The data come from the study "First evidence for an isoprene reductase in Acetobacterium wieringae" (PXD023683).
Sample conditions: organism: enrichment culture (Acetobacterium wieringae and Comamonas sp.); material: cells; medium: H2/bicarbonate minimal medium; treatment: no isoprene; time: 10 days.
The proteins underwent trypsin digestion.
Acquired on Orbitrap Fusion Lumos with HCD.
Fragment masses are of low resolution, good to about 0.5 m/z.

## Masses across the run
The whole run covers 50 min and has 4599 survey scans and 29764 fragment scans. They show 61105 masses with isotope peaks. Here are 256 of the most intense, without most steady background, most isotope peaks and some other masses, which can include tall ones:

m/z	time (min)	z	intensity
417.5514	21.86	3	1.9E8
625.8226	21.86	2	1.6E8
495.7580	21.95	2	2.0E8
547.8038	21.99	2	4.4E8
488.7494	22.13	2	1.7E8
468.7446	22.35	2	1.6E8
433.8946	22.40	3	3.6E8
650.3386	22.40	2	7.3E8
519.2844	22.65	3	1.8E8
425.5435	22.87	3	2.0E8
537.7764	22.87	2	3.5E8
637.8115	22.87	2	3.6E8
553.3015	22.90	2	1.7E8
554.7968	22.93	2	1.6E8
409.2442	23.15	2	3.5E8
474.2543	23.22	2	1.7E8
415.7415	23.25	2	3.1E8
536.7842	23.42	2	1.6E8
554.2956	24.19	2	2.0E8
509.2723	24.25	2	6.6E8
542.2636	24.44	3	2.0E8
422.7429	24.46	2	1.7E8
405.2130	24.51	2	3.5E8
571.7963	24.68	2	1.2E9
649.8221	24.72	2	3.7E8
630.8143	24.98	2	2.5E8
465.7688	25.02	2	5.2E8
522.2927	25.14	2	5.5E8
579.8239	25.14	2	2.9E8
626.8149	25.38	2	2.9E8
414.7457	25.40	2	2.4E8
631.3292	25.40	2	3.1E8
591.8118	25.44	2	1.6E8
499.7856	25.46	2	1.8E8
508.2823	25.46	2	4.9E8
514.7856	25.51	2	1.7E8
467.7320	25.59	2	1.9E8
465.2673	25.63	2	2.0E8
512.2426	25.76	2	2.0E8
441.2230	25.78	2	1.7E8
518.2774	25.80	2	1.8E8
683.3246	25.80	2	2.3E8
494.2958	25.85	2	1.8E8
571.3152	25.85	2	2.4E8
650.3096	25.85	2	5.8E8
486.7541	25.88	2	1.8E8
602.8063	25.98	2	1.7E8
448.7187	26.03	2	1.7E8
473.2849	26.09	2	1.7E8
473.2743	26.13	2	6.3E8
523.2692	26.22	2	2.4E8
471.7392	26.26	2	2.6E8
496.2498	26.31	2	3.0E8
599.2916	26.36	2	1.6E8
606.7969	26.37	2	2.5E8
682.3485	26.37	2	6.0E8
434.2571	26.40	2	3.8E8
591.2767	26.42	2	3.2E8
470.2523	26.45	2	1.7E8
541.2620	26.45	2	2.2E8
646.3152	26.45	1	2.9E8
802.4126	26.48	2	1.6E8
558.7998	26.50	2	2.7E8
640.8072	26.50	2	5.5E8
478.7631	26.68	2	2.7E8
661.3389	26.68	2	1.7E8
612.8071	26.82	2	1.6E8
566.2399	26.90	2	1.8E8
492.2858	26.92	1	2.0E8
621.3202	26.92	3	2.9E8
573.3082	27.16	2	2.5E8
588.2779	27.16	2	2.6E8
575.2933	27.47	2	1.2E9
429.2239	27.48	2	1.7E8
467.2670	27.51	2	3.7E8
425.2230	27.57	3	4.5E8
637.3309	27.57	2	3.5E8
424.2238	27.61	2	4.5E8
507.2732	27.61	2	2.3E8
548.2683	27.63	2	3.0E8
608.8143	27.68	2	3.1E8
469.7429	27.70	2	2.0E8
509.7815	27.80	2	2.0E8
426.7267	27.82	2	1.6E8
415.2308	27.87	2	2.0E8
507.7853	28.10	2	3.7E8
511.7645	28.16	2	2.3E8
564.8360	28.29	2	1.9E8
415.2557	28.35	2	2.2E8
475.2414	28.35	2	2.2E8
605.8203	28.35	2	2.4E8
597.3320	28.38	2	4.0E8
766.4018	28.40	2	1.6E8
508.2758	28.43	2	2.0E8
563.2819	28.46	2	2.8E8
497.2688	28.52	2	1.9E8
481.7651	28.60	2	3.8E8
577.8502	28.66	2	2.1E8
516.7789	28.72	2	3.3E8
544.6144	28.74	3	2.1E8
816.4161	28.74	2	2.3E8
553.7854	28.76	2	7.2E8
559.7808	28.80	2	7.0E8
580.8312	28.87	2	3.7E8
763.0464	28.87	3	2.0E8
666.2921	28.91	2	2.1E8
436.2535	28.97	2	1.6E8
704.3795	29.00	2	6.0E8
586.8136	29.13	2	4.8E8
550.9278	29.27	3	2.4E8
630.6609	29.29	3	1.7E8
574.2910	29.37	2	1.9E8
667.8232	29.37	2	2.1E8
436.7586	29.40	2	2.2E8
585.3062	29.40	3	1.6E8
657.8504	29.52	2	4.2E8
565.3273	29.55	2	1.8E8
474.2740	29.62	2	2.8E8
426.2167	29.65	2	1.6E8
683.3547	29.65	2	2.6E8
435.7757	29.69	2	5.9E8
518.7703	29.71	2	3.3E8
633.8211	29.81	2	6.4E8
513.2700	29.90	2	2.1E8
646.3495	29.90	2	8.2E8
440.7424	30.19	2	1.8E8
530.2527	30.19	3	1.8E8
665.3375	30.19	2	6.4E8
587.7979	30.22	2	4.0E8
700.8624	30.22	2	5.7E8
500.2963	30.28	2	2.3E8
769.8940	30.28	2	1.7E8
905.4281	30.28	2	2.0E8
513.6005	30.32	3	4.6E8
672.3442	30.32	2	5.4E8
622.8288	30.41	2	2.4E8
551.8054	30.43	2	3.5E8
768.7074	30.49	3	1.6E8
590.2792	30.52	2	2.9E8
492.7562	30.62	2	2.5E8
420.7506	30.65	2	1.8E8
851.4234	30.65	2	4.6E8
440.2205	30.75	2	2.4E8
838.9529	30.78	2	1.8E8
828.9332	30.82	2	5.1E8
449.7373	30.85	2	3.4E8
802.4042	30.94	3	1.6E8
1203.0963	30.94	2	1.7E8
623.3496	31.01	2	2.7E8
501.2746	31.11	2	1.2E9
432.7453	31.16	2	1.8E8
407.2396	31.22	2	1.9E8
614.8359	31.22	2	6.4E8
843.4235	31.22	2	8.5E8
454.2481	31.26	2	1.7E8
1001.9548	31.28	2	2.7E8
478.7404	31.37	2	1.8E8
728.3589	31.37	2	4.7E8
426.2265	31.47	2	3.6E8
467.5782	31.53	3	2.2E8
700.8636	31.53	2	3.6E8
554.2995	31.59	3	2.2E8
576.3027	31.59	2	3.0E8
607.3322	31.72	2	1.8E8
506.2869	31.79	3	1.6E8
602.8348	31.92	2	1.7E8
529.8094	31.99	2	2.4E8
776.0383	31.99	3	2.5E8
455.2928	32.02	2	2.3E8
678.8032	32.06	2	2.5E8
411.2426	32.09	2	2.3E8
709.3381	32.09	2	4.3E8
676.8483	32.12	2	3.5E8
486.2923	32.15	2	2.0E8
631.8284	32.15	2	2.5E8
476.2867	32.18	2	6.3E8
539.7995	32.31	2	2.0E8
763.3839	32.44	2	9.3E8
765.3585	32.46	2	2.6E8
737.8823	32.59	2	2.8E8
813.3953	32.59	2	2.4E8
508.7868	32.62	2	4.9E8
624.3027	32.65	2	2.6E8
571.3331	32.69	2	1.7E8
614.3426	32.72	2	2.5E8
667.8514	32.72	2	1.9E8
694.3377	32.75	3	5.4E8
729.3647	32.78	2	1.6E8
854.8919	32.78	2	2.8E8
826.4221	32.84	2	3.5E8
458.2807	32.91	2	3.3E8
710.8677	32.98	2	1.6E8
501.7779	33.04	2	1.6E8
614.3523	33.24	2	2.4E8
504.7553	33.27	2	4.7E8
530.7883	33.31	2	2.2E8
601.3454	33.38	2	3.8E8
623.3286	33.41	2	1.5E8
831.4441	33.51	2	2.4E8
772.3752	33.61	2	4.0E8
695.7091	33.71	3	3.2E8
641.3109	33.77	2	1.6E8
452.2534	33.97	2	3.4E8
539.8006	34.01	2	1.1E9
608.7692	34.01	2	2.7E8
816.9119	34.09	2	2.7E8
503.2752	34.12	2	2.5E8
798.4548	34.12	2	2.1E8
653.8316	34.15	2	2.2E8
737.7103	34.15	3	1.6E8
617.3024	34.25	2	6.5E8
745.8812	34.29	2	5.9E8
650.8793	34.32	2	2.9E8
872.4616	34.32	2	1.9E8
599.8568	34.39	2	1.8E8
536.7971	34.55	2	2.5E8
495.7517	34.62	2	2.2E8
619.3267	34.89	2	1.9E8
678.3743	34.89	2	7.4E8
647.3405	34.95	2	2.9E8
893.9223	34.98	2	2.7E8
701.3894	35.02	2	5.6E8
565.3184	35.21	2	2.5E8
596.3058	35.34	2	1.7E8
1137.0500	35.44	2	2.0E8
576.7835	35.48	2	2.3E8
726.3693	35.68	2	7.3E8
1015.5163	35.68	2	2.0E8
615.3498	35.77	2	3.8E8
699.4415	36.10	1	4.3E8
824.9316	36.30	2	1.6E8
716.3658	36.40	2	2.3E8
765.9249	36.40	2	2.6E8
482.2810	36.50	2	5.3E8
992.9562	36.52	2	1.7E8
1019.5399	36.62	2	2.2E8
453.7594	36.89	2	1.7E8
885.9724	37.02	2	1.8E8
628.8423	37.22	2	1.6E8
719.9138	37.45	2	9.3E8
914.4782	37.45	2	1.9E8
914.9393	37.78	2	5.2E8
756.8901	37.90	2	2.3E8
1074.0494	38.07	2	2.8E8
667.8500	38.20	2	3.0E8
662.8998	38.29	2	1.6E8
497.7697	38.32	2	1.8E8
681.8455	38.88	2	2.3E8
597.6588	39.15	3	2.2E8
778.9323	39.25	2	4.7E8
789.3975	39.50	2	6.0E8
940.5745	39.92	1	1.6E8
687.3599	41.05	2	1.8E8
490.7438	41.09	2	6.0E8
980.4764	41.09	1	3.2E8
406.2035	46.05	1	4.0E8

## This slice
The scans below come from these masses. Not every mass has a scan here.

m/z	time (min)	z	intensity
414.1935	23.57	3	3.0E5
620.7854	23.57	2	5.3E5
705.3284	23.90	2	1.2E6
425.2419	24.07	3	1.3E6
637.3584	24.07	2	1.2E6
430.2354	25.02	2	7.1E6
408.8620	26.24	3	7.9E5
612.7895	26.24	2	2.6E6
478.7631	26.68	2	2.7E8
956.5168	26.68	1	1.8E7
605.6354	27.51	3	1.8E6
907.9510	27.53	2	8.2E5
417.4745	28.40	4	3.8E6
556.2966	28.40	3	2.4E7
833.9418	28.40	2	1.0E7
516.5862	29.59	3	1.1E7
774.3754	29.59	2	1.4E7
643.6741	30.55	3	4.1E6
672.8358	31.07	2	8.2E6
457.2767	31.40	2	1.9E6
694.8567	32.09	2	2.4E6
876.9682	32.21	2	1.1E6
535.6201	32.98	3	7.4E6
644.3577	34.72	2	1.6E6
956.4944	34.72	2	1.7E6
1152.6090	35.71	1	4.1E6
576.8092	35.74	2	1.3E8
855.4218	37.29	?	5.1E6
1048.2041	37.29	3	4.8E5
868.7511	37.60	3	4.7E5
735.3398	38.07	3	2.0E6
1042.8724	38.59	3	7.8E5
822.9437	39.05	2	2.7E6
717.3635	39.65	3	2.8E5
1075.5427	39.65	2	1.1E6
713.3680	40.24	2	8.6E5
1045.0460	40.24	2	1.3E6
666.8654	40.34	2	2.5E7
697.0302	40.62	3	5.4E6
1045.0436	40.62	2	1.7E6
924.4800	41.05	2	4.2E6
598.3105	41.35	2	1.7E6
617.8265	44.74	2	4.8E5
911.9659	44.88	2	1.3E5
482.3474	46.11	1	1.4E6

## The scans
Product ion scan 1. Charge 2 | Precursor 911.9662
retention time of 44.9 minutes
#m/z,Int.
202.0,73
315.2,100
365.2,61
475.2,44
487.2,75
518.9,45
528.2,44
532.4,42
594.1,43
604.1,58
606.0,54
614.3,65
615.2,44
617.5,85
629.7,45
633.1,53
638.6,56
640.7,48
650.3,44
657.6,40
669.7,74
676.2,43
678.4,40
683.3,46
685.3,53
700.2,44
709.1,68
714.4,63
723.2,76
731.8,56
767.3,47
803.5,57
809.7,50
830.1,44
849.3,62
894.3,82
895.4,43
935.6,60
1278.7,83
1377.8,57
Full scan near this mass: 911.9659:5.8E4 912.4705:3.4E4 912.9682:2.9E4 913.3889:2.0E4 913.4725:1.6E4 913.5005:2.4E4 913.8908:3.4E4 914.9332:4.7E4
Assignment: SNLMVDEVELAFNTIK
Posterior probability: 0.90
Other contenders: none
Fragment assignments:
ion	m/z
b3	315.2
y11	1278.7
b2	202.0
y8	935.6
y12	1377.8
y4	475.2

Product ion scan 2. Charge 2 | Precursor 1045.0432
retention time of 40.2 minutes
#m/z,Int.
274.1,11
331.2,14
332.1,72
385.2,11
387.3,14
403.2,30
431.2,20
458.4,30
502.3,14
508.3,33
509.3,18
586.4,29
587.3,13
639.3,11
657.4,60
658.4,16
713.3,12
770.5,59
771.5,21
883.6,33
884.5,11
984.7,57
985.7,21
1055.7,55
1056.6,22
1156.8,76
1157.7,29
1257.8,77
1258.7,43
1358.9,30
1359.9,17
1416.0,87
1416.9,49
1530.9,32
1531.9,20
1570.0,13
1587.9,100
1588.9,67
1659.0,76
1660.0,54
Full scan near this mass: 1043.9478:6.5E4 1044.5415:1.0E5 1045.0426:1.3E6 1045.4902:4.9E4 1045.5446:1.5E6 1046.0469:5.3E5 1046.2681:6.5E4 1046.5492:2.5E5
Assignment: TN[Deamidated]DVAGDGTTTATLLAQAIVR
Posterior probability: 0.95
Other contenders: none
Fragment assignments:
ion	m/z
y16	1587.9
y14	1416.0
y12	1257.8
y11	1156.8
y17	1659.0
b3	332.1
y16 isotope	1588.9
y6	657.4
y7	770.5
y9	984.7
y10	1055.7
y17 isotope	1660.0
y14 isotope	1416.9
y12 isotope	1258.7
y8	883.6
y15	1530.9
y13	1358.9
y4	458.4
a4	403.2
y5	586.4
y11 isotope	1157.7
y10 isotope	1056.6
y9 isotope	985.7
y7 isotope	771.5
y15 isotope	1531.9
b4	431.2
y13 isotope	1359.9
y6 isotope	658.4
y3	387.3
b5	502.3
y5 isotope	587.3
b8-H2O	713.3
y8 isotope	884.5
y2	274.1
y6-H2O	639.3

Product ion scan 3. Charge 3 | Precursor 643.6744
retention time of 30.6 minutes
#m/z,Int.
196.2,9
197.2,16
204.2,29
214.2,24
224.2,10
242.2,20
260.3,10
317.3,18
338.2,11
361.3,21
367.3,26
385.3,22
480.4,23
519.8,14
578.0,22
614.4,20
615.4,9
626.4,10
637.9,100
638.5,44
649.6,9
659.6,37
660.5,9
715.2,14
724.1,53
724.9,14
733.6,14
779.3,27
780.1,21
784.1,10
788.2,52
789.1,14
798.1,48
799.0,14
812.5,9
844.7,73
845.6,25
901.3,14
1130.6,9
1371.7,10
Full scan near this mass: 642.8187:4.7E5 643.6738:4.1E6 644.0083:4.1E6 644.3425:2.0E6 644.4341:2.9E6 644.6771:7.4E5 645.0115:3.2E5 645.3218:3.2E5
Assignment: QLLQEYGREPTPAEIGK
Posterior probability: 0.99
Other contenders: none
Fragment assignments:
ion	m/z
parent-H2O 3+	637.9
y15 2+	844.7
y13 2+	724.1
y14 2+	788.2
b14-H2O 2+	798.1
y12 2+	659.6
y2	204.2
a2	214.2
y11 2+	578.0
y6	614.4
b2	242.2
y3	317.3
y16 2+	901.3
b13-H2O 2+	733.6
b3-NH3	338.2
b2-H2O	224.2
b11-H2O 2+	649.6
y6 isotope	615.4
y8	812.5

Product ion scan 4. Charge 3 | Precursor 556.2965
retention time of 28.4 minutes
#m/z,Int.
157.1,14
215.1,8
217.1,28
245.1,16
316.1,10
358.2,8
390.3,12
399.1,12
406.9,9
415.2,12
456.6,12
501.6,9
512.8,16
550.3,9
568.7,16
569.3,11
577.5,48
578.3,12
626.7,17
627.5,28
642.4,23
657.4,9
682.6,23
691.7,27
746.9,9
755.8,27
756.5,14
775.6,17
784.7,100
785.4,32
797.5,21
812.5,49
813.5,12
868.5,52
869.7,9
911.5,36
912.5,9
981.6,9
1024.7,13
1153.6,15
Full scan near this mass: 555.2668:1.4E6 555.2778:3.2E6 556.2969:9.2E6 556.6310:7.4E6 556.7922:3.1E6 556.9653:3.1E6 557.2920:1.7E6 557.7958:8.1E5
Assignment: VGEEVEIVGIHDSRK
Posterior probability: 0.99
Other contenders: none
Fragment assignments:
ion	m/z
y14 2+	784.7
y7	812.5
y10 2+	577.5
y8	911.5
y12 2+	691.7
y13 2+	755.8
y5	642.4
y12-H2O 2+ or b13 2+	682.6
y14-H2O 2+	775.6
y11 2+	626.7
y9 2+	512.8
y10	1153.6
b2	157.1
y9	1024.7
y8 2+ or b9 2+	456.6
y3	390.3
b4	415.2
y7 isotope	813.5
parent-H2O 3+	550.3
y7 2+	406.9
y13-H2O 2+	746.9

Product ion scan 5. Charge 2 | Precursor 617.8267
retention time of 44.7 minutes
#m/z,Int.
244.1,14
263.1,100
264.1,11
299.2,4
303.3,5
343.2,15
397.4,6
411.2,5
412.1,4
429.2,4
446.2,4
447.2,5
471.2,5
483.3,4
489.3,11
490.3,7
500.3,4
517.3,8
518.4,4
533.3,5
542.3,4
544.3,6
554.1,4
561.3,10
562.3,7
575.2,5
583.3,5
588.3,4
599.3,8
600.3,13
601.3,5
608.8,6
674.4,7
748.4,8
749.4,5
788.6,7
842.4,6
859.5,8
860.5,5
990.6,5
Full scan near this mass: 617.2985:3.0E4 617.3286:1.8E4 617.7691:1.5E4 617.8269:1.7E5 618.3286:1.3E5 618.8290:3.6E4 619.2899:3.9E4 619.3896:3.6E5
Assignment: NEVFAIGGAIPF
Posterior probability: 0.98
Other contenders: none
Fragment assignments:
ion	m/z
y2	263.1
b3	343.2
b2	244.1
b5 or y6	561.3
b9	859.5
b4	490.3
b9-NH3	842.4
b5-NH3	544.3
a5	533.3
y4	447.2
b9 isotope	860.5

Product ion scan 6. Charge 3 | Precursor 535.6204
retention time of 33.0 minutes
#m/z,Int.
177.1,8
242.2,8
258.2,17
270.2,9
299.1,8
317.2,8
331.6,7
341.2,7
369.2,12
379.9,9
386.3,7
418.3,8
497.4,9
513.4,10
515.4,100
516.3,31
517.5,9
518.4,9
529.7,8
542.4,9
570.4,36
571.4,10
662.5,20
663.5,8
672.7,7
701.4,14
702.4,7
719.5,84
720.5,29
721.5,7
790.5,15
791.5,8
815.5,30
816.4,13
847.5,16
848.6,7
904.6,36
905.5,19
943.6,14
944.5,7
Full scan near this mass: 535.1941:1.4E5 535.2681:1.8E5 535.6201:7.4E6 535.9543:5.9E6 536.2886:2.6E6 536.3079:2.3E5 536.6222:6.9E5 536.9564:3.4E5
Assignment: DKGIVGMGGAGFPTAVK
Posterior probability: 0.99
Other contenders: none
Fragment assignments:
ion	m/z
y5	515.4
y7	719.5
y10	904.6
b6	570.4
y5 isotope	516.3
b9	815.5
y7 isotope	720.5
y6	662.5
y10 isotope	905.5
y5 2+	258.2
y9	847.5
y8	790.5
b11	943.6
b7	701.4
b9 isotope	816.4
b6 isotope	571.4
b5	513.4
b8 2+	379.9
a6	542.4
y5-H2O or y16 3+	497.4
parent-H2O 3+	529.7
y4	418.3
y8 isotope	791.5
y6 isotope	663.5
y3	317.2
b11 isotope	944.5
a4	386.3
y6 2+	331.6
y9 isotope	848.6

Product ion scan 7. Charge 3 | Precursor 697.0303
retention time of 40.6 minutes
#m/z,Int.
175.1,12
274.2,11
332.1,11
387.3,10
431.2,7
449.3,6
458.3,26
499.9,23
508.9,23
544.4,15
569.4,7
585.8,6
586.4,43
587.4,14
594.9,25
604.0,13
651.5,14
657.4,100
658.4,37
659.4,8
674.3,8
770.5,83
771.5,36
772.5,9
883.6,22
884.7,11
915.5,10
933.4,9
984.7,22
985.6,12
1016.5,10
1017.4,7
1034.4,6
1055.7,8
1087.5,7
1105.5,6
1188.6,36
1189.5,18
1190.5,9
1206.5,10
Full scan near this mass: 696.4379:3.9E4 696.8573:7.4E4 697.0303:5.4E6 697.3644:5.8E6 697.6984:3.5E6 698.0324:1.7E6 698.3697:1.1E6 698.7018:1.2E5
Same neutral mass as scan 2, at another charge and at about the same time. Recurring here: that scan's y3, y4, y5, y6, y7, y8, y9 and y10.
Assignment: TN[Deamidated]DVAGDGTTTATLLAQAIVR
Posterior probability: 0.95
Other contenders: none
Fragment assignments:
ion	m/z
y6	657.4
y7	770.5
y5	586.4
y6 isotope	658.4
y7 isotope	771.5
b13-H2O	1188.6
y4	458.3
b13-H2O 2+	594.9
b11-H2O 2+	508.9
y9	984.7
y8	883.6
b13-H2O isotope	1189.5
b12-H2O 2+	544.4
y5 isotope	587.4
b14-H2O 2+	651.5
b13 2+	604.0
y9 isotope	985.6
y1	175.1
b3	332.1
y2	274.2
y8 isotope	884.7
b13	1206.5
b11-H2O	1016.5
y3	387.3
b10-H2O	915.5
b10	933.4
y10	1055.7
b7	674.3
b12-H2O	1087.5
y5-NH3	569.4
b4	431.2
b12	1105.5
b11	1034.4

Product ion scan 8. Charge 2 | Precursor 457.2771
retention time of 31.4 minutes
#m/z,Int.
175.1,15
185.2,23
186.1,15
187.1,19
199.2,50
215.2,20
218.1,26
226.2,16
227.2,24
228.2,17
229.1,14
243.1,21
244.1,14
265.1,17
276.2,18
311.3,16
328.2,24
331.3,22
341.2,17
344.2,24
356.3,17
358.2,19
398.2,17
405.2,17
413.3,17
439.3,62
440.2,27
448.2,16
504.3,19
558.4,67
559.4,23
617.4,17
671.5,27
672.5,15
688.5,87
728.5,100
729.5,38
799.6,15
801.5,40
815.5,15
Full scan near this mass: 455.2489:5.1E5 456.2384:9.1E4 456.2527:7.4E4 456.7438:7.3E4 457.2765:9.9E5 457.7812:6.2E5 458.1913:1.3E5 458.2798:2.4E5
Assignment: GGAGINILAK
Posterior probability: 0.99
Other contenders: none
Fragment assignments:
ion	m/z
y7	728.5
y5	558.4
y7 isotope	729.5
y6	671.5
y2	218.1
y5 isotope	559.4
y3	331.3
b4	243.1
a4	215.2
b5	356.3
parent-H2O 2+	448.2
b3	186.1
y8	799.6
y6 isotope	672.5

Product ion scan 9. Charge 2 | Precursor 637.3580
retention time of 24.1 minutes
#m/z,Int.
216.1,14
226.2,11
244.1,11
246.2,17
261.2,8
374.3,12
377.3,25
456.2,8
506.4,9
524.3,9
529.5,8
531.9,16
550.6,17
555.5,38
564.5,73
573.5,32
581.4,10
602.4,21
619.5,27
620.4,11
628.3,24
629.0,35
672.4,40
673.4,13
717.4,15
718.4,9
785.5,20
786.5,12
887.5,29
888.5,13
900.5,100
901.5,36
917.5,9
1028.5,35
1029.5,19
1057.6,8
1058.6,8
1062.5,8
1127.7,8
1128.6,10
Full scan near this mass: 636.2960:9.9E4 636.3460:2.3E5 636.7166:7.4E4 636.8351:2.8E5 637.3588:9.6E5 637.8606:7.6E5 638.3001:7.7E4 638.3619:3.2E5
Assignment: RAVETDLDKVK
Posterior probability: 0.99
Other contenders: none
Fragment assignments:
ion	m/z
b8	900.5
b10 2+	564.5
b6	672.4
b8 isotope	901.5
b9	1028.5
parent-H2O 2+	628.3
y5	602.4
b7	785.5
y2	246.2
y6	717.4
b6 isotope	673.4
y3	374.3
b7 isotope	786.5
y6 isotope	718.4
b10	1127.7
b4	456.2

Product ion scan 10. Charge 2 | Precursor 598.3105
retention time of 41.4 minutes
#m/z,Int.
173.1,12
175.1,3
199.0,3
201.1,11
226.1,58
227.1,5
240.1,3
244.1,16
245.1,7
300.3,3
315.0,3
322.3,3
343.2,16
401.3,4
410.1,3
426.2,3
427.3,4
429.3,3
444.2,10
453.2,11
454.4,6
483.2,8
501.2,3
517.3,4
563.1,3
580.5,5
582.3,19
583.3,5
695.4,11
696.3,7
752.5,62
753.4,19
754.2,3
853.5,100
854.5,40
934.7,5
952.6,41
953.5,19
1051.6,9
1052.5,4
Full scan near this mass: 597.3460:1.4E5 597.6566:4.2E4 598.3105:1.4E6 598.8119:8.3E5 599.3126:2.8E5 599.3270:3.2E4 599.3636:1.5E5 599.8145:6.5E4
Assignment: [Carbamyl]-TVVTGIEMFR
Posterior probability: 0.80
Other contenders: none
Fragment assignments:
ion	m/z
y7	853.5
y6	752.5
b2-H2O	226.1
y8	952.6
y7 isotope	854.5
y6 isotope	753.4
y4	582.3
y8 isotope	953.5
b2	244.1
b3	343.2
y5	695.4
y3	453.2
b4	444.2
y9	1051.6
b5-H2O	483.2
y4 isotope	583.3
y9-H2O 2+	517.3
y9 isotope	1052.5
y2	322.3
b5	501.2
b4-H2O	426.2
y1	175.1

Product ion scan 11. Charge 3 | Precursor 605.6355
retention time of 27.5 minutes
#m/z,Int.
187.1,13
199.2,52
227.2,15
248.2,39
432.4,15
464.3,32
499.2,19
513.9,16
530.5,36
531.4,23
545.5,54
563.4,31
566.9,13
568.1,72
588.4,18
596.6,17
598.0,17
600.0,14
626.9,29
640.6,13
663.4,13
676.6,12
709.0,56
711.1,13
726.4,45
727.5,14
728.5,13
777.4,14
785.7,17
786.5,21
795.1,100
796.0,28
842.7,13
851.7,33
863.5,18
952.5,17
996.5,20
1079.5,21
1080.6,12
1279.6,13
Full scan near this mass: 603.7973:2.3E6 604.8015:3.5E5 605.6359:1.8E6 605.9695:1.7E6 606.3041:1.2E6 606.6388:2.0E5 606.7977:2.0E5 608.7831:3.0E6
Assignment: LLGDHSISEHYVSETK
Posterior probability: 0.99
Other contenders: none
Fragment assignments:
ion	m/z
y14 2+	795.1
y15 3+	568.1
y12 2+	709.0
b10 2+	545.5
a2	199.2
y6	726.4
y2	248.2
y14 3+	530.5
y15 2+	851.7
y4	464.3
y5	563.4
b11 2+	626.9
y9	1079.5
y7	863.5
b9	952.5
y7 2+	432.4
b2	227.2
parent-H2O 3+	600.0
y6 isotope	727.5
y11 2+	640.6
b13-H2O 2+	711.1
y15-H2O 2+	842.7
y11	1279.6
y9 isotope	1080.6
b12 2+	676.6

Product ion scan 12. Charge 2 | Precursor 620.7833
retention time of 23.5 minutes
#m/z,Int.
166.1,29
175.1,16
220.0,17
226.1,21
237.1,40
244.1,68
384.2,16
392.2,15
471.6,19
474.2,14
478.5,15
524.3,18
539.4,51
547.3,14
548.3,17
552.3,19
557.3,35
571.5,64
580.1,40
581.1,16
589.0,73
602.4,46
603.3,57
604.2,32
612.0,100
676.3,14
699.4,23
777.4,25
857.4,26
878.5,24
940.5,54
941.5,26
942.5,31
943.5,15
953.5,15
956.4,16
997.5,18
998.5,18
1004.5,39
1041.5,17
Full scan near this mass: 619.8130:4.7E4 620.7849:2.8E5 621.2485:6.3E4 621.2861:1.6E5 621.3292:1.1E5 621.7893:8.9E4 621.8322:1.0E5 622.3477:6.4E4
Assignment: VHM[Oxidation]SEYYAPK
Posterior probability: 0.90
Other contenders: none
Fragment assignments:
ion	m/z
parent-H2O 2+	612.0
y2	244.1
y9 2+	571.5
b2	237.1
y8	1004.5
y7	857.4
y2-H2O	226.1
b8	997.5
b3	384.2
y4	478.5

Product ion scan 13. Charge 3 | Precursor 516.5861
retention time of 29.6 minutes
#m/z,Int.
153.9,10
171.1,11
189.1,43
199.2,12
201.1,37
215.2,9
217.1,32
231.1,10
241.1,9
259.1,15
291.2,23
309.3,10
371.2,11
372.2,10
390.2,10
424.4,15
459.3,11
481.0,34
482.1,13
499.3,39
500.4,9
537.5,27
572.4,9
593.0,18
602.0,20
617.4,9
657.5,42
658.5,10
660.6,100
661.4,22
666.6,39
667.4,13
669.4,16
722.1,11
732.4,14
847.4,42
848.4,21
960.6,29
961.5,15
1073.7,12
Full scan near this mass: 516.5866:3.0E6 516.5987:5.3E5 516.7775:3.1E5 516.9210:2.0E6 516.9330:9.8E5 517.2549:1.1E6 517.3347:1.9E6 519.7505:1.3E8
Assignment: SEEELLDDVKNEK
Posterior probability: 0.99
Other contenders: none
Fragment assignments:
ion	m/z
a2	189.1
y7	847.4
y11-H2O 2+	657.5
y11 2+	666.6
y8 2+	481.0
b2	217.1
y8	960.6
y9 2+	537.5
y7 isotope	848.4
y10 2+	602.0
y10-H2O 2+	593.0
y8 isotope	961.5
y2-NH3	259.1
y7 2+	424.4
y6	732.4
b2-H2O	199.2
y9	1073.7
y12-H2O 2+	722.1
y3	390.2
y5 2+	309.3
y5	617.4

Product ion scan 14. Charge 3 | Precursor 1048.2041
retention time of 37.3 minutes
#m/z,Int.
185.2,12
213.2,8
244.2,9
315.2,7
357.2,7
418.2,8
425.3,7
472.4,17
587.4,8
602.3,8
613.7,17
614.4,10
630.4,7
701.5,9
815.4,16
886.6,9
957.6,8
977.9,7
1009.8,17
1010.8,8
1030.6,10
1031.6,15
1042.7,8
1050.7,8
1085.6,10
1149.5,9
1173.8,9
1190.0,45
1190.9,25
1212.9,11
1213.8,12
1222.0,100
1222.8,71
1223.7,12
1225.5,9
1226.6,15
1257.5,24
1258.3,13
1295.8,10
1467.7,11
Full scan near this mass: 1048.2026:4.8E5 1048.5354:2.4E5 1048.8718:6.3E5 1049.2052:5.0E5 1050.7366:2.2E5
Assignment: LVSSNEAPGGNVSGTTDM[Oxidation]NPIKEQIDLLVK
Posterior probability: 0.90
Other contenders: none
Fragment assignments:
ion	m/z
y23 2+ or b24 2+	1222.0
y24 2+	1257.5
y18 2+	1009.8
y4	472.4
a2	185.2
y11	1295.8
y9	1085.6
b23-NH3 2+ or b23-H2O 2+	1149.5
b7	701.5
y8	957.6
a6	602.3
b2	213.2
y5	587.4
b6	630.4
y28 3+	977.9

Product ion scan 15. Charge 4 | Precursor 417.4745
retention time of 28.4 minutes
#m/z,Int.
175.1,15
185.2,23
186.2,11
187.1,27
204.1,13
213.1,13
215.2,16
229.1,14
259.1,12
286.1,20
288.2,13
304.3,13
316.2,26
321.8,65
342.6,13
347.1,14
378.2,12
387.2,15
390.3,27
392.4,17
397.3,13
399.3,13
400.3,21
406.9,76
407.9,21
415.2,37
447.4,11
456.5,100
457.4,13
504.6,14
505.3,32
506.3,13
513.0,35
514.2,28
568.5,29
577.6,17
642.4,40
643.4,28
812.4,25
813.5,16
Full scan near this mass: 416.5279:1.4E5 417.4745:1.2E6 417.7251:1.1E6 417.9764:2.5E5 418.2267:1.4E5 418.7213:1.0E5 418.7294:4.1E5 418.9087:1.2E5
The same neutral mass as scan 4, at another charge and at about the same time. Shared peaks include that scan's b4, y3, y5, y7, y7 2+, y9 2+ and y10 2+.
Assignment: VGEEVEIVGIHDSRK
Posterior probability: 0.99
Other contenders: none
Fragment assignments:
ion	m/z
y8 2+	456.5
y7 2+	406.9
y5 2+	321.8
y5	642.4
b4	415.2
y9 2+	513.0
y4	505.3
y10-H2O 2+	568.5
y3	390.3
y7	812.4
b3	286.1
y10 2+	577.6
y7 isotope	813.5
a4	387.2
y4 isotope	506.3

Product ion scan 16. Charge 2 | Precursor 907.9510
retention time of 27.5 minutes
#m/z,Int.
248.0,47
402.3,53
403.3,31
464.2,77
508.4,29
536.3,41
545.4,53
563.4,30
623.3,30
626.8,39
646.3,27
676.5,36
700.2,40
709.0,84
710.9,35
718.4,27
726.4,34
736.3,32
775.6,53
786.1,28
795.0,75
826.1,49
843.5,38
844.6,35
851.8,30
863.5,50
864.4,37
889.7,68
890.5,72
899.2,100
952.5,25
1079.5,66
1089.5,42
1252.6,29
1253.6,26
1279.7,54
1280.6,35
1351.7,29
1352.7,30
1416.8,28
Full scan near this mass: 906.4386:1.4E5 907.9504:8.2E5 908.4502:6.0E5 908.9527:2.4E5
The same neutral mass as scan 11, in a different charge state and at about the same time. Shared peaks include that scan's y4, y5, y6, y7, y9, y11, y12 2+ and y14 2+.
Assignment: LLGDHSISEHYVSETK
Posterior probability: 0.99
Other contenders: none
Fragment assignments:
ion	m/z
parent-H2O 2+	899.2
y12 2+	709.0
y4	464.2
y14 2+	795.0
y9	1079.5
y11	1279.7
y7	863.5
y2	248.0
b10	1089.5
b5	536.3
b11 2+	626.8
b12 2+	676.5
y11 isotope	1280.6
y6	726.4
b7	736.3
b6	623.3
y5	563.4
b12 isotope	1352.7
a5	508.4
b11	1252.6
b12	1351.7
y14-H2O 2+	786.1
y12	1416.8
b7-H2O	718.4
b11 isotope	1253.6
b9	952.5

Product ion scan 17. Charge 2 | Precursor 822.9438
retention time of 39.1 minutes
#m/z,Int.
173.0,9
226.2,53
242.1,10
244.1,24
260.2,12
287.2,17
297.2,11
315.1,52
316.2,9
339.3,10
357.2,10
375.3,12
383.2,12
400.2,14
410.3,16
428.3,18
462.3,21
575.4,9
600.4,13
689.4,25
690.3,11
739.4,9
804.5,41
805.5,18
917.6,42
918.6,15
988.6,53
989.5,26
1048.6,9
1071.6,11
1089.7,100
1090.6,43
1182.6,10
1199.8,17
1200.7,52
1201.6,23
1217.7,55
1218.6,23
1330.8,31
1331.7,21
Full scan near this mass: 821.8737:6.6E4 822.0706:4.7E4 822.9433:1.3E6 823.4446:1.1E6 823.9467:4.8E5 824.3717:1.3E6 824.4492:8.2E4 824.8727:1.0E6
Assignment: ATAALQTAIDNLSDLK
Posterior probability: 0.99
Other contenders: none
Fragment assignments:
ion	m/z
y10	1089.7
y11	1217.7
b3-H2O	226.2
y9	988.6
b4	315.1
y11-NH3	1200.7
y10 isotope	1090.6
y8	917.6
y7	804.5
y12	1330.8
y9 isotope	989.5
y6	689.4
b3	244.1
y11 isotope	1218.6
y11-NH3 isotope	1201.6
y12 isotope	1331.7
y4	462.3
y7 isotope	805.5
b5	428.3
a4	287.2
b5-H2O	410.3
y8 isotope	918.6
a5	400.2
y11-H2O 2+	600.4
y2	260.2
y3	375.3
y6 isotope	690.3
y10-H2O	1071.6
b4-H2O	297.2
y2-H2O	242.1
y3-H2O	357.2
b2	173.0
y5	575.4

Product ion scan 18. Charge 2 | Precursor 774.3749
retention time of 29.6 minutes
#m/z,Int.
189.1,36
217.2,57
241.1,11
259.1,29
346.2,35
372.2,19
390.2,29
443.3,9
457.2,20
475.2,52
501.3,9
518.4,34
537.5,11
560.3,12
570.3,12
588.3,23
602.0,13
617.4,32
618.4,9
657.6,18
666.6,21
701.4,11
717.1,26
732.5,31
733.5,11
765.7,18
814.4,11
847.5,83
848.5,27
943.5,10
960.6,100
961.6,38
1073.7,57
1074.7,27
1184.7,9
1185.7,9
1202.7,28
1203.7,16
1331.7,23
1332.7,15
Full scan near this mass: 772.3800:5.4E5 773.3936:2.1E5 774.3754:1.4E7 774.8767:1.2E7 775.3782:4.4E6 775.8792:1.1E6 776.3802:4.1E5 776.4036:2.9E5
Same neutral mass as scan 13, at another charge and at about the same time. The peaks in common include that scan's y5, y6, y7, y8, y9, y9 2+, y10 2+ and y11 2+.
Assignment: SEEELLDDVKNEK
Posterior probability: 0.99
Other contenders: none
Fragment assignments:
ion	m/z
y8	960.6
y7	847.5
y9	1073.7
b2	217.2
b4	475.2
y8 isotope	961.6
a2	189.1
b3	346.2
y4	518.4
y5	617.4
y6	732.5
y3	390.2
y2-NH3	259.1
y10	1202.7
y7 isotope	848.5
y9 isotope	1074.7
b5	588.3
y11	1331.7
y11 2+	666.6
b4-H2O	457.2
y3-H2O	372.2
y11-H2O 2+	657.6
parent-H2O 2+	765.7
y10 isotope	1203.7
y11 isotope	1332.7
y10 2+	602.0
b5-H2O	570.3
a5	560.3
y9 2+	537.5
y6 isotope	733.5
b6	701.4
y8-NH3	943.5
y10-H2O	1184.7
y4-NH3	501.3
y5 isotope	618.4

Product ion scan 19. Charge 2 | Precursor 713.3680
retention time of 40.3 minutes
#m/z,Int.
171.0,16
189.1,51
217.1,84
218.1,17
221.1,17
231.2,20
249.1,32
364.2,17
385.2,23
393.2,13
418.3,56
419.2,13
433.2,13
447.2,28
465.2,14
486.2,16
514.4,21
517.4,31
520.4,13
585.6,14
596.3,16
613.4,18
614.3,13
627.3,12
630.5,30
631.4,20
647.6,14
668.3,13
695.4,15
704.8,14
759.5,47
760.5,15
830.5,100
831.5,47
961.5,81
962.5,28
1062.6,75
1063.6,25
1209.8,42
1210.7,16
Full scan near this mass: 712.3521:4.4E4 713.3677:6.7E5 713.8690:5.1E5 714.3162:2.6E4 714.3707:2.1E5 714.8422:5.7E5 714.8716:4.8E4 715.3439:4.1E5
Assignment: SEFTMAEIVSLAK
Posterior probability: 0.99
Other contenders: none
Fragment assignments:
ion	m/z
y8	830.5
b2	217.1
y9	961.5
y10	1062.6
y4	418.3
a2	189.1
y7	759.5
y8 isotope	831.5
y11	1209.8
y5	517.4
y6	630.5
y9 isotope	962.5
b4-H2O	447.2
y10 isotope	1063.6
y6-NH3	613.4
b3	364.2
y2	218.1
b5	596.3
y11 isotope	1210.7
y7 isotope	760.5
b4	465.2
y4 isotope	419.2

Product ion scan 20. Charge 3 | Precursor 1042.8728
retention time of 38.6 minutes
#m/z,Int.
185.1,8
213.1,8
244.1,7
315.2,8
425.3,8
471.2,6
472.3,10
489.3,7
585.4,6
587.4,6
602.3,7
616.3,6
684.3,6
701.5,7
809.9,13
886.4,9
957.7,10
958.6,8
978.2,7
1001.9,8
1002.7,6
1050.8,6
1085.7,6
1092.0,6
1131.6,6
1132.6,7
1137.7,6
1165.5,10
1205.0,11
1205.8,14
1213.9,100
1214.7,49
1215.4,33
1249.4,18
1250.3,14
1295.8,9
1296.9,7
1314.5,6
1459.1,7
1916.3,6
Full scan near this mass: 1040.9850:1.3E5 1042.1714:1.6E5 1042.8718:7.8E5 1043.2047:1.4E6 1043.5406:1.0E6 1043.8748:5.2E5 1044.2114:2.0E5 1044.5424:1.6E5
Against scan 14, this peptide measures about 15.99 Da lighter. The peaks in common include scan 14's b2, b7, y4, y5 and y11. Shifted by that mass, divided by the ion's charge: that scan's y18 2+ to 1001.9, y24 2+ to 1249.4.
Assignment: LVSSNEAPGGNVSGTTDMNPIKEQIDLLVK
Posterior probability: 0.90
Other contenders: none
Fragment assignments:
ion	m/z
y23 2+ or b24 2+	1213.9
y24 2+	1249.4
y23 3+	809.9
y8 or y17 2+	957.7
y4	472.3
y22 2+	1165.5
y11	1295.8
a2	185.1
b2	213.1
y18 2+	1001.9
b7	701.5
y11 isotope	1296.9
a6	602.3
b7-NH3	684.3
y5	587.4

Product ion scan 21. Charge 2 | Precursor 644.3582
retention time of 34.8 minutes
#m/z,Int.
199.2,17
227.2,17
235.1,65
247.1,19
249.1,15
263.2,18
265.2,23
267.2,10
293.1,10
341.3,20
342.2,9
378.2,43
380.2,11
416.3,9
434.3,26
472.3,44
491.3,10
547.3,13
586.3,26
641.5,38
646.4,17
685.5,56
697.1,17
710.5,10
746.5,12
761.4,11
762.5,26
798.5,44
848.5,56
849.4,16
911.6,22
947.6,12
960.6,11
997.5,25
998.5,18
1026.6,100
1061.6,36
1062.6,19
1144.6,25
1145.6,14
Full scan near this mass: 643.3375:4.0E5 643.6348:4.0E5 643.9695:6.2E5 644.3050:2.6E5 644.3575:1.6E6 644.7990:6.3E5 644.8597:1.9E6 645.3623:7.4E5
Assignment: ILNVSDGIMVAR
Posterior probability: 0.90
Other contenders: none
Fragment assignments:
ion	m/z
y8	848.5
y10	1061.6
b3	341.3
y10 isotope	1062.6
a2	199.2
y6	646.4
b2	227.2
y8 isotope	849.4
y9	947.6
y7	761.4

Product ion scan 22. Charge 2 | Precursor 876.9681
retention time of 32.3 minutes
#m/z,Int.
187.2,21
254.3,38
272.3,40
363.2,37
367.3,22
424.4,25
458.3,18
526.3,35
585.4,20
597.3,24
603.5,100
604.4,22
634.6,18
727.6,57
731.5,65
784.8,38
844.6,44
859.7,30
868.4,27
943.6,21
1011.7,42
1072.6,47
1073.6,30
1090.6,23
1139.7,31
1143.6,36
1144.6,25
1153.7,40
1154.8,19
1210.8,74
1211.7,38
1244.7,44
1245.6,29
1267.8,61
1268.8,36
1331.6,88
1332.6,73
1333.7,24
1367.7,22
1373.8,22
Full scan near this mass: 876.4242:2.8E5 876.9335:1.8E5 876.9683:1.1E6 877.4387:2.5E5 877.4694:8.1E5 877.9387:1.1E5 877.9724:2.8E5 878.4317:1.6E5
Assignment: GQGGWGGPLVIKPTEEK
Posterior probability: 0.99
Other contenders: none
Fragment assignments:
ion	m/z
y5	603.5
y11	1210.8
y6	731.5
y12	1267.8
y13 2+	727.6
y7	844.6
y10	1153.7
y15 2+	784.8
y11 isotope	1211.7
y12 isotope	1268.8
b6-NH3	526.3
y5 isotope	604.4
y8	943.6
y5-H2O	585.4
y10 isotope	1154.8
a5	458.3
y12 2+	634.6

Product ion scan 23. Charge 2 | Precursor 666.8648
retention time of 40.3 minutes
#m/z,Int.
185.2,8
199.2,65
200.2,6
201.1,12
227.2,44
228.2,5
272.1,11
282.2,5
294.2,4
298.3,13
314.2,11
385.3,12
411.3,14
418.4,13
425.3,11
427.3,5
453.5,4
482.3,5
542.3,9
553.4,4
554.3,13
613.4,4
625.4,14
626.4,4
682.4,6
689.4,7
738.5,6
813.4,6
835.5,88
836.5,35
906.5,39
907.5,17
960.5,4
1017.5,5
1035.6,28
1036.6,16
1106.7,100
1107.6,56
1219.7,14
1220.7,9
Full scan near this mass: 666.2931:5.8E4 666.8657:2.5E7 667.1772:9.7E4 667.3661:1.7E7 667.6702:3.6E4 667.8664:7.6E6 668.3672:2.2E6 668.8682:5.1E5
Assignment: ILAEAPLAEMFK
Posterior probability: 0.99
Other contenders: none
Fragment assignments:
ion	m/z
y10	1106.7
y7	835.5
a2	199.2
y10 isotope	1107.6
b2	227.2
y8	906.5
y7 isotope	836.5
y9	1035.6
y8 isotope	907.5
y9 isotope	1036.6
y5	625.4
y11	1219.7
y7 2+	418.4
b3	298.3
y4	554.3
y3	425.3
y11 isotope	1220.7
y6	738.5
b4	427.3
y9-H2O	1017.5
y2	294.2
y5 isotope	626.4

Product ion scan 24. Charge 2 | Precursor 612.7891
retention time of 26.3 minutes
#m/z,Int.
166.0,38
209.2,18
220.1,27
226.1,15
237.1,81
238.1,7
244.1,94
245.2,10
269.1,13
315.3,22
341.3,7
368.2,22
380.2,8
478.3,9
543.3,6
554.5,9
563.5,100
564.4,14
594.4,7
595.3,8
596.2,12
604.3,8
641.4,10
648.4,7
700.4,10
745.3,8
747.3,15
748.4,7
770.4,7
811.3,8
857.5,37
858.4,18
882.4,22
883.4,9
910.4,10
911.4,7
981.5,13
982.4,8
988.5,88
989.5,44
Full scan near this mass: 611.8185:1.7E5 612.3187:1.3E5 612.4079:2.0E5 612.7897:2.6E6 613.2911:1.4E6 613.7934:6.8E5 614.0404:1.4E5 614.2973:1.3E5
Relative to scan 12, this peptide measures about 15.99 Da lighter. Recurring here: that scan's b2, y2, y4 and y7. Shifted by that mass, divided by the ion's charge: that scan's b3 to 368.2, b8 to 981.5, y8 to 988.5, y9 2+ to 563.5.
Assignment: VHMSEYYAPK
Posterior probability: 0.99
Other contenders: none
Fragment assignments:
ion	m/z
y9 2+	563.5
y2	244.1
y8	988.5
b2	237.1
y8 isotope	989.5
y7	857.5
b2-NH3	220.1
y3	315.3
b3	368.2
a7	882.4
a2	209.2
y7 isotope	858.4
y2-H2O	226.1
b6	747.3
b8	981.5
y5	641.4
b7	910.4
y9-H2O 2+	554.5
y4	478.3
b8 isotope	982.4
y6	770.4
b6 isotope	748.4
b7 isotope	911.4

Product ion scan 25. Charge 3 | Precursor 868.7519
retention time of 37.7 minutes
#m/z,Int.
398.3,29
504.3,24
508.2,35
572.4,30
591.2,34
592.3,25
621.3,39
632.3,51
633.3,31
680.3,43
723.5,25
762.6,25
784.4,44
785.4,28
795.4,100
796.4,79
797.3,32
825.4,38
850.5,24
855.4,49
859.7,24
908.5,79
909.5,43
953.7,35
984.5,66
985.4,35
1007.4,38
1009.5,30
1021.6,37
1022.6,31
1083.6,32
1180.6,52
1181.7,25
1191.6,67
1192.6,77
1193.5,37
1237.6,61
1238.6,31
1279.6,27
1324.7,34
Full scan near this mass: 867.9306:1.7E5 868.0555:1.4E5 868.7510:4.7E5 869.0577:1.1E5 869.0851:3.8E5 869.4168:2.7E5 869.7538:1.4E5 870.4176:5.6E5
Assignment: TKADESYLITGTSGPVEAYLDMDK
Posterior probability: 0.99
Other contenders: none
Fragment assignments:
ion	m/z
b7	795.4
b8	908.5
y8	984.5
y11	1237.6
y10	1180.6
b6	632.3
y7	855.4
y6	784.4
b8 isotope	909.5
y5	621.3
b9	1021.6
y4	508.2
y8 isotope	985.4
y12	1324.7
y9	1083.6
y11 isotope	1238.6
b9 isotope	1022.6
b4-H2O or b7 2+	398.3
y6 isotope	785.4
y10 isotope	1181.7

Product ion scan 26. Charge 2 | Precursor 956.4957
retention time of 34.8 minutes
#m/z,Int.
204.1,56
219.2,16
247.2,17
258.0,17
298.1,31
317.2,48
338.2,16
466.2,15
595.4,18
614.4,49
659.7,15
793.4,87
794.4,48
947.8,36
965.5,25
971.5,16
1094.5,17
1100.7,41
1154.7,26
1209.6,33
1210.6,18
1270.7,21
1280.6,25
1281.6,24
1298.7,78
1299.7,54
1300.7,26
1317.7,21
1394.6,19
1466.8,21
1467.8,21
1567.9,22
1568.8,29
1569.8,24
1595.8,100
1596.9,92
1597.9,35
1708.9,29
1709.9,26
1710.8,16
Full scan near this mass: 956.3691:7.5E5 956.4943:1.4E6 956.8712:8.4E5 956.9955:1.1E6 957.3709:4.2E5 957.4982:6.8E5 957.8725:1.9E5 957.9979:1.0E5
Against scan 3, this peptide measures about 17.02 Da lighter. Recurring here: scan 3's y2, y3, y6 and y12 2+.
Assignment: [Gln->pyro-Glu]-QLLQEYGREPTPAEIGK
Posterior probability: 0.99
Other contenders: none
Fragment assignments:
ion	m/z
b14	1595.8
b14 isotope	1596.9
b11	1298.7
y2	204.1
b11 isotope	1299.7
y6	614.4
y3	317.2
b9	1100.7
parent-H2O 2+	947.8
b15	1708.9
b15 isotope	1709.9
y11	1154.7
b11-H2O	1280.6
b13 isotope	1467.8
y12	1317.7
a11	1270.7
b13	1466.8
b5	595.4
b8	971.5
b3	338.2
b4	466.2
y12 2+	659.7

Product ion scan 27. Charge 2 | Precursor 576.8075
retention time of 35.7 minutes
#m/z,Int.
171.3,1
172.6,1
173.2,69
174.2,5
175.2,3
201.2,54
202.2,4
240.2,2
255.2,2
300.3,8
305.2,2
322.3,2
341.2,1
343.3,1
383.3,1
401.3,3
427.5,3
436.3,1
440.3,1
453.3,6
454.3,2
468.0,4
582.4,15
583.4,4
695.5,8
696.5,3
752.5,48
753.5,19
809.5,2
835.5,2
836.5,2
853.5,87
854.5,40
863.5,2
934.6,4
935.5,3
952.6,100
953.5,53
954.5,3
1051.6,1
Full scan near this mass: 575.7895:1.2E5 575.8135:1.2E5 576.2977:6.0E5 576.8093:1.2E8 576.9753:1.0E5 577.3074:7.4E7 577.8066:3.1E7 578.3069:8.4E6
Assignment: TVVTGIEMFR
Posterior probability: 0.99
Other contenders: none
Fragment assignments:
ion	m/z
y8	952.6
y7	853.5
a2	173.2
b2	201.2
y8 isotope	953.5
y6	752.5
y7 isotope	854.5
y6 isotope	753.5
y4	582.4
y5	695.5
b3	300.3
y3	453.3
y4 isotope	583.4
y8-H2O	934.6
y8-H2O 2+	468.0
b4	401.3
y1	175.2
y5 isotope	696.5
y7 2+	427.5
y2	322.3
y3 isotope	454.3
y7-NH3	836.5
y7-H2O	835.5
b5-H2O	440.3
b4-H2O	383.3

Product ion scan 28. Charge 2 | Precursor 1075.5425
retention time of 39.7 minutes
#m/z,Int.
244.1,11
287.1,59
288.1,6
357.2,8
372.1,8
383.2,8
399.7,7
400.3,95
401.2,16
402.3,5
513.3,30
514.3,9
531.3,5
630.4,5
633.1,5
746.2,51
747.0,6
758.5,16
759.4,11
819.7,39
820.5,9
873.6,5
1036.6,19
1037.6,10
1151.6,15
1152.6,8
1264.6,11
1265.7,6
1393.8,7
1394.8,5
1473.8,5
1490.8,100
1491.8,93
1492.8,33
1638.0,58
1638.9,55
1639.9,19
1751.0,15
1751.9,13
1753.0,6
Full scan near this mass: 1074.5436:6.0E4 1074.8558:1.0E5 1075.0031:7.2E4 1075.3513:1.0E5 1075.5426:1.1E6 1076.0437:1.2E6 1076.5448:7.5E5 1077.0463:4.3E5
Assignment: [Carbamyl]-DQLIFPEIDYDKVEQVR
Posterior probability: 0.85
Other contenders: none
Fragment assignments:
ion	m/z
y12	1490.8
b3	400.3
y12 isotope	1491.8
b2	287.1
y13	1638.0
y13 isotope	1638.9
y12 2+	746.2
y13 2+	819.7
b4	513.3
y8	1036.6
y6	758.5
b3 isotope	401.2
y14	1751.0
y9	1151.6
y14 isotope	1751.9
y10	1264.6
y8 isotope	1037.6
b3-NH3	383.2
y9 isotope	1152.6
y11	1393.8
y10 isotope	1265.7
y10 2+	633.1
y5	630.4
y4	531.3
y12-NH3	1473.8
y3	402.3
y7	873.6
y11 isotope	1394.8

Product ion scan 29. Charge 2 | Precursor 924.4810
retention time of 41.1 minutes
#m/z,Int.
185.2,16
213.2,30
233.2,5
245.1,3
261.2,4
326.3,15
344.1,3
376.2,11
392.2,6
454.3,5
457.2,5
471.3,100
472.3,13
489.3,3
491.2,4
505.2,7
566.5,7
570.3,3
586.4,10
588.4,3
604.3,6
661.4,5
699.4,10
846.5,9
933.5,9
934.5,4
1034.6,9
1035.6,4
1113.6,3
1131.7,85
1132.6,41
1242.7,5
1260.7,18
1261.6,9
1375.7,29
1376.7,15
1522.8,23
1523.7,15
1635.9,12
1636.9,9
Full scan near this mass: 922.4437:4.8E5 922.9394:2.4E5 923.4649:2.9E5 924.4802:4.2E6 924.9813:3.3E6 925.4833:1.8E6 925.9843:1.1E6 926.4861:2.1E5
Assignment: VILFDEPTSFLDPQAR
Posterior probability: 0.99
Other contenders: none
Fragment assignments:
ion	m/z
y4	471.3
y10	1131.7
y10 isotope	1132.6
b2	213.2
y12	1375.7
y13	1522.8
y11	1260.7
a2	185.2
b3	326.3
y12 isotope	1376.7
y13 isotope	1523.7
y4 isotope	472.3
y14	1635.9
y6 or b6-H2O	699.4
y5	586.4
y7	846.5
y8	933.5
y9	1034.6
y11 isotope	1261.6
y14 isotope	1636.9
y10 2+	566.5
y11-H2O	1242.7
y4-NH3	454.3
y8 isotope	934.5
y9 isotope	1035.6
y10-H2O	1113.6
b5-H2O	570.3
b5	588.4

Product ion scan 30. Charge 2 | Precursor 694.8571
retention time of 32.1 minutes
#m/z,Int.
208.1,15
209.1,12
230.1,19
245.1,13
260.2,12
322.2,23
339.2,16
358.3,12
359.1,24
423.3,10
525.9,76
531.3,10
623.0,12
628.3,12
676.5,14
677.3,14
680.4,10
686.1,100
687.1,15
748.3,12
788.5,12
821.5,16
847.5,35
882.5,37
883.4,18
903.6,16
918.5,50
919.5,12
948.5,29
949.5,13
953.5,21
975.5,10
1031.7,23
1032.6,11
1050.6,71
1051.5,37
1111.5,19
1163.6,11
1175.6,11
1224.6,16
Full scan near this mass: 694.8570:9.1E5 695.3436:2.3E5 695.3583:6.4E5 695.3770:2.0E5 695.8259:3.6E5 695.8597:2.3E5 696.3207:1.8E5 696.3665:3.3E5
Assignment: QPIPASDAADYLK
Posterior probability: 0.99
Other contenders: none
Fragment assignments:
ion	m/z
parent-H2O 2+	686.1
y10 2+	525.9
y10	1050.6
y10 isotope	1051.5
y8	882.5
b10-H2O	948.5
b3-NH3	322.2
y9	953.5
b11-H2O	1111.5
y8 isotope	883.4
b3	339.2
b12-H2O	1224.6
b2-H2O	208.1
b10-H2O isotope	949.5
y2	260.2
y11	1163.6
y6	680.4
y3	423.3

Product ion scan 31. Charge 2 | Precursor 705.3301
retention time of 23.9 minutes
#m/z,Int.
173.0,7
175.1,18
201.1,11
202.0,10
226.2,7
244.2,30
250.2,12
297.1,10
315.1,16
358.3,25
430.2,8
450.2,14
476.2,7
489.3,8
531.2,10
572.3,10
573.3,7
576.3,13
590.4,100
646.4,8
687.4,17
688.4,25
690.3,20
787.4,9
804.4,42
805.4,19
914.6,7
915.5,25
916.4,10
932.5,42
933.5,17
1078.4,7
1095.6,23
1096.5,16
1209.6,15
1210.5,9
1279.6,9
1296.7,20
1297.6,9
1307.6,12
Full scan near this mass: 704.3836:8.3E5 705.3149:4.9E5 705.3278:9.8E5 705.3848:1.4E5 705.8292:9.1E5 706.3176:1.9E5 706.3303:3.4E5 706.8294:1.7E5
Assignment: ISNYQNNSMNPK
Posterior probability: 0.99
Other contenders: none
Fragment assignments:
ion	m/z
y8	932.5
y7	804.4
y2	244.2
y8-NH3	915.5
y3	358.3
y9	1095.6
y11	1296.7
y6	690.3
y7 isotope	805.4
y8 isotope	933.5
y9 isotope	1096.5
b3	315.1
y10	1209.6
y5	576.3
b2	201.1
b3-H2O	297.1
y8-NH3 isotope	916.4
y7-NH3	787.4
y11-NH3	1279.6
y11 isotope	1297.6
y10 isotope	1210.5
y4	489.3
y2-H2O	226.2
y8-H2O	914.6
a2	173.0
y9-NH3	1078.4

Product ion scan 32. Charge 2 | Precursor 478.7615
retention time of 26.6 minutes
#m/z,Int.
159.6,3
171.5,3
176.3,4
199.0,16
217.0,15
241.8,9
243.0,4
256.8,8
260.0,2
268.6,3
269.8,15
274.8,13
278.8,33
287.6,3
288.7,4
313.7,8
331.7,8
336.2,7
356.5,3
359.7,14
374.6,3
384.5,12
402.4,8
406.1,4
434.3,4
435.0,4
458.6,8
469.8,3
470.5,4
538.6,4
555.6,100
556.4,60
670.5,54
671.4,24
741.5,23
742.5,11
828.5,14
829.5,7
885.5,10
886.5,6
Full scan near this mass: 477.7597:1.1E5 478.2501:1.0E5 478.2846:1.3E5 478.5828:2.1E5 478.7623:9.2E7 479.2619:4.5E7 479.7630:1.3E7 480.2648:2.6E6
Assignment: AGSADPVAIR
Posterior probability: 0.99
Other contenders: none
Fragment assignments:
ion	m/z
y5	555.6
y6	670.5
y6 isotope	671.4
y7	741.5
y3	359.7
y8	828.5
b5-H2O	384.5
y7 isotope	742.5
y9	885.5
y4	458.6
b5	402.4
y8 isotope	829.5
y6 2+	336.2
y9 isotope	886.5
y2	288.7
y5-NH3	538.6
b4	287.6

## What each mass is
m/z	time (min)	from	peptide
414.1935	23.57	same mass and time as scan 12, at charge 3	VHM[Oxidation]SEYYAPK
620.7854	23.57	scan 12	VHM[Oxidation]SEYYAPK
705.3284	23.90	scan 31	ISNYQNNSMNPK
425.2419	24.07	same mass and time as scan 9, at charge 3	RAVETDLDKVK
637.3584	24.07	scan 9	RAVETDLDKVK
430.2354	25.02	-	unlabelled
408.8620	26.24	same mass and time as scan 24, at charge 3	VHMSEYYAPK
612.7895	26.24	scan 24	VHMSEYYAPK
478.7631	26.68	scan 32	AGSADPVAIR
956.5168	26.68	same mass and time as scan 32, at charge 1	AGSADPVAIR
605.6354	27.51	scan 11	LLGDHSISEHYVSETK
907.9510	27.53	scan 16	LLGDHSISEHYVSETK
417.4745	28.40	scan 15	VGEEVEIVGIHDSRK
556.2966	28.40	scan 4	VGEEVEIVGIHDSRK
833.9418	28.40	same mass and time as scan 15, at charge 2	VGEEVEIVGIHDSRK
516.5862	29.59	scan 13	SEEELLDDVKNEK
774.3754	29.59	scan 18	SEEELLDDVKNEK
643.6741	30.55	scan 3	QLLQEYGREPTPAEIGK
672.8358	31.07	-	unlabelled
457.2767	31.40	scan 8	GGAGINILAK
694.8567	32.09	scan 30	QPIPASDAADYLK
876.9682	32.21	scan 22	GQGGWGGPLVIKPTEEK
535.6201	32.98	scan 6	DKGIVGMGGAGFPTAVK
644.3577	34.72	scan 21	ILNVSDGIMVAR
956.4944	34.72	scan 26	[Gln->pyro-Glu]-QLLQEYGREPTPAEIGK
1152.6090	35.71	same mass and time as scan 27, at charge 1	TVVTGIEMFR
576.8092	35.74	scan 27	TVVTGIEMFR
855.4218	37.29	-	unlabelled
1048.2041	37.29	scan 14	LVSSNEAPGGNVSGTTDM[Oxidation]NPIKEQIDLLVK
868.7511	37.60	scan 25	TKADESYLITGTSGPVEAYLDMDK
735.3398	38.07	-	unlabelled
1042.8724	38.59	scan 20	LVSSNEAPGGNVSGTTDMNPIKEQIDLLVK
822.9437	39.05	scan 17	ATAALQTAIDNLSDLK
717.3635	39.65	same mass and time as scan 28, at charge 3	[Carbamyl]-DQLIFPEIDYDKVEQVR
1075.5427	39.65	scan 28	[Carbamyl]-DQLIFPEIDYDKVEQVR
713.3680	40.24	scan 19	SEFTMAEIVSLAK
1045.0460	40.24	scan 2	TN[Deamidated]DVAGDGTTTATLLAQAIVR
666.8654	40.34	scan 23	ILAEAPLAEMFK
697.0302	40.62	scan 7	TN[Deamidated]DVAGDGTTTATLLAQAIVR
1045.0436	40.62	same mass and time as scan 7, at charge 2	TN[Deamidated]DVAGDGTTTATLLAQAIVR
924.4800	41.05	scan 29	VILFDEPTSFLDPQAR
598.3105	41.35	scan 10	[Carbamyl]-TVVTGIEMFR (uncertain)
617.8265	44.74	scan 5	NEVFAIGGAIPF
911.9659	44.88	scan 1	SNLMVDEVELAFNTIK
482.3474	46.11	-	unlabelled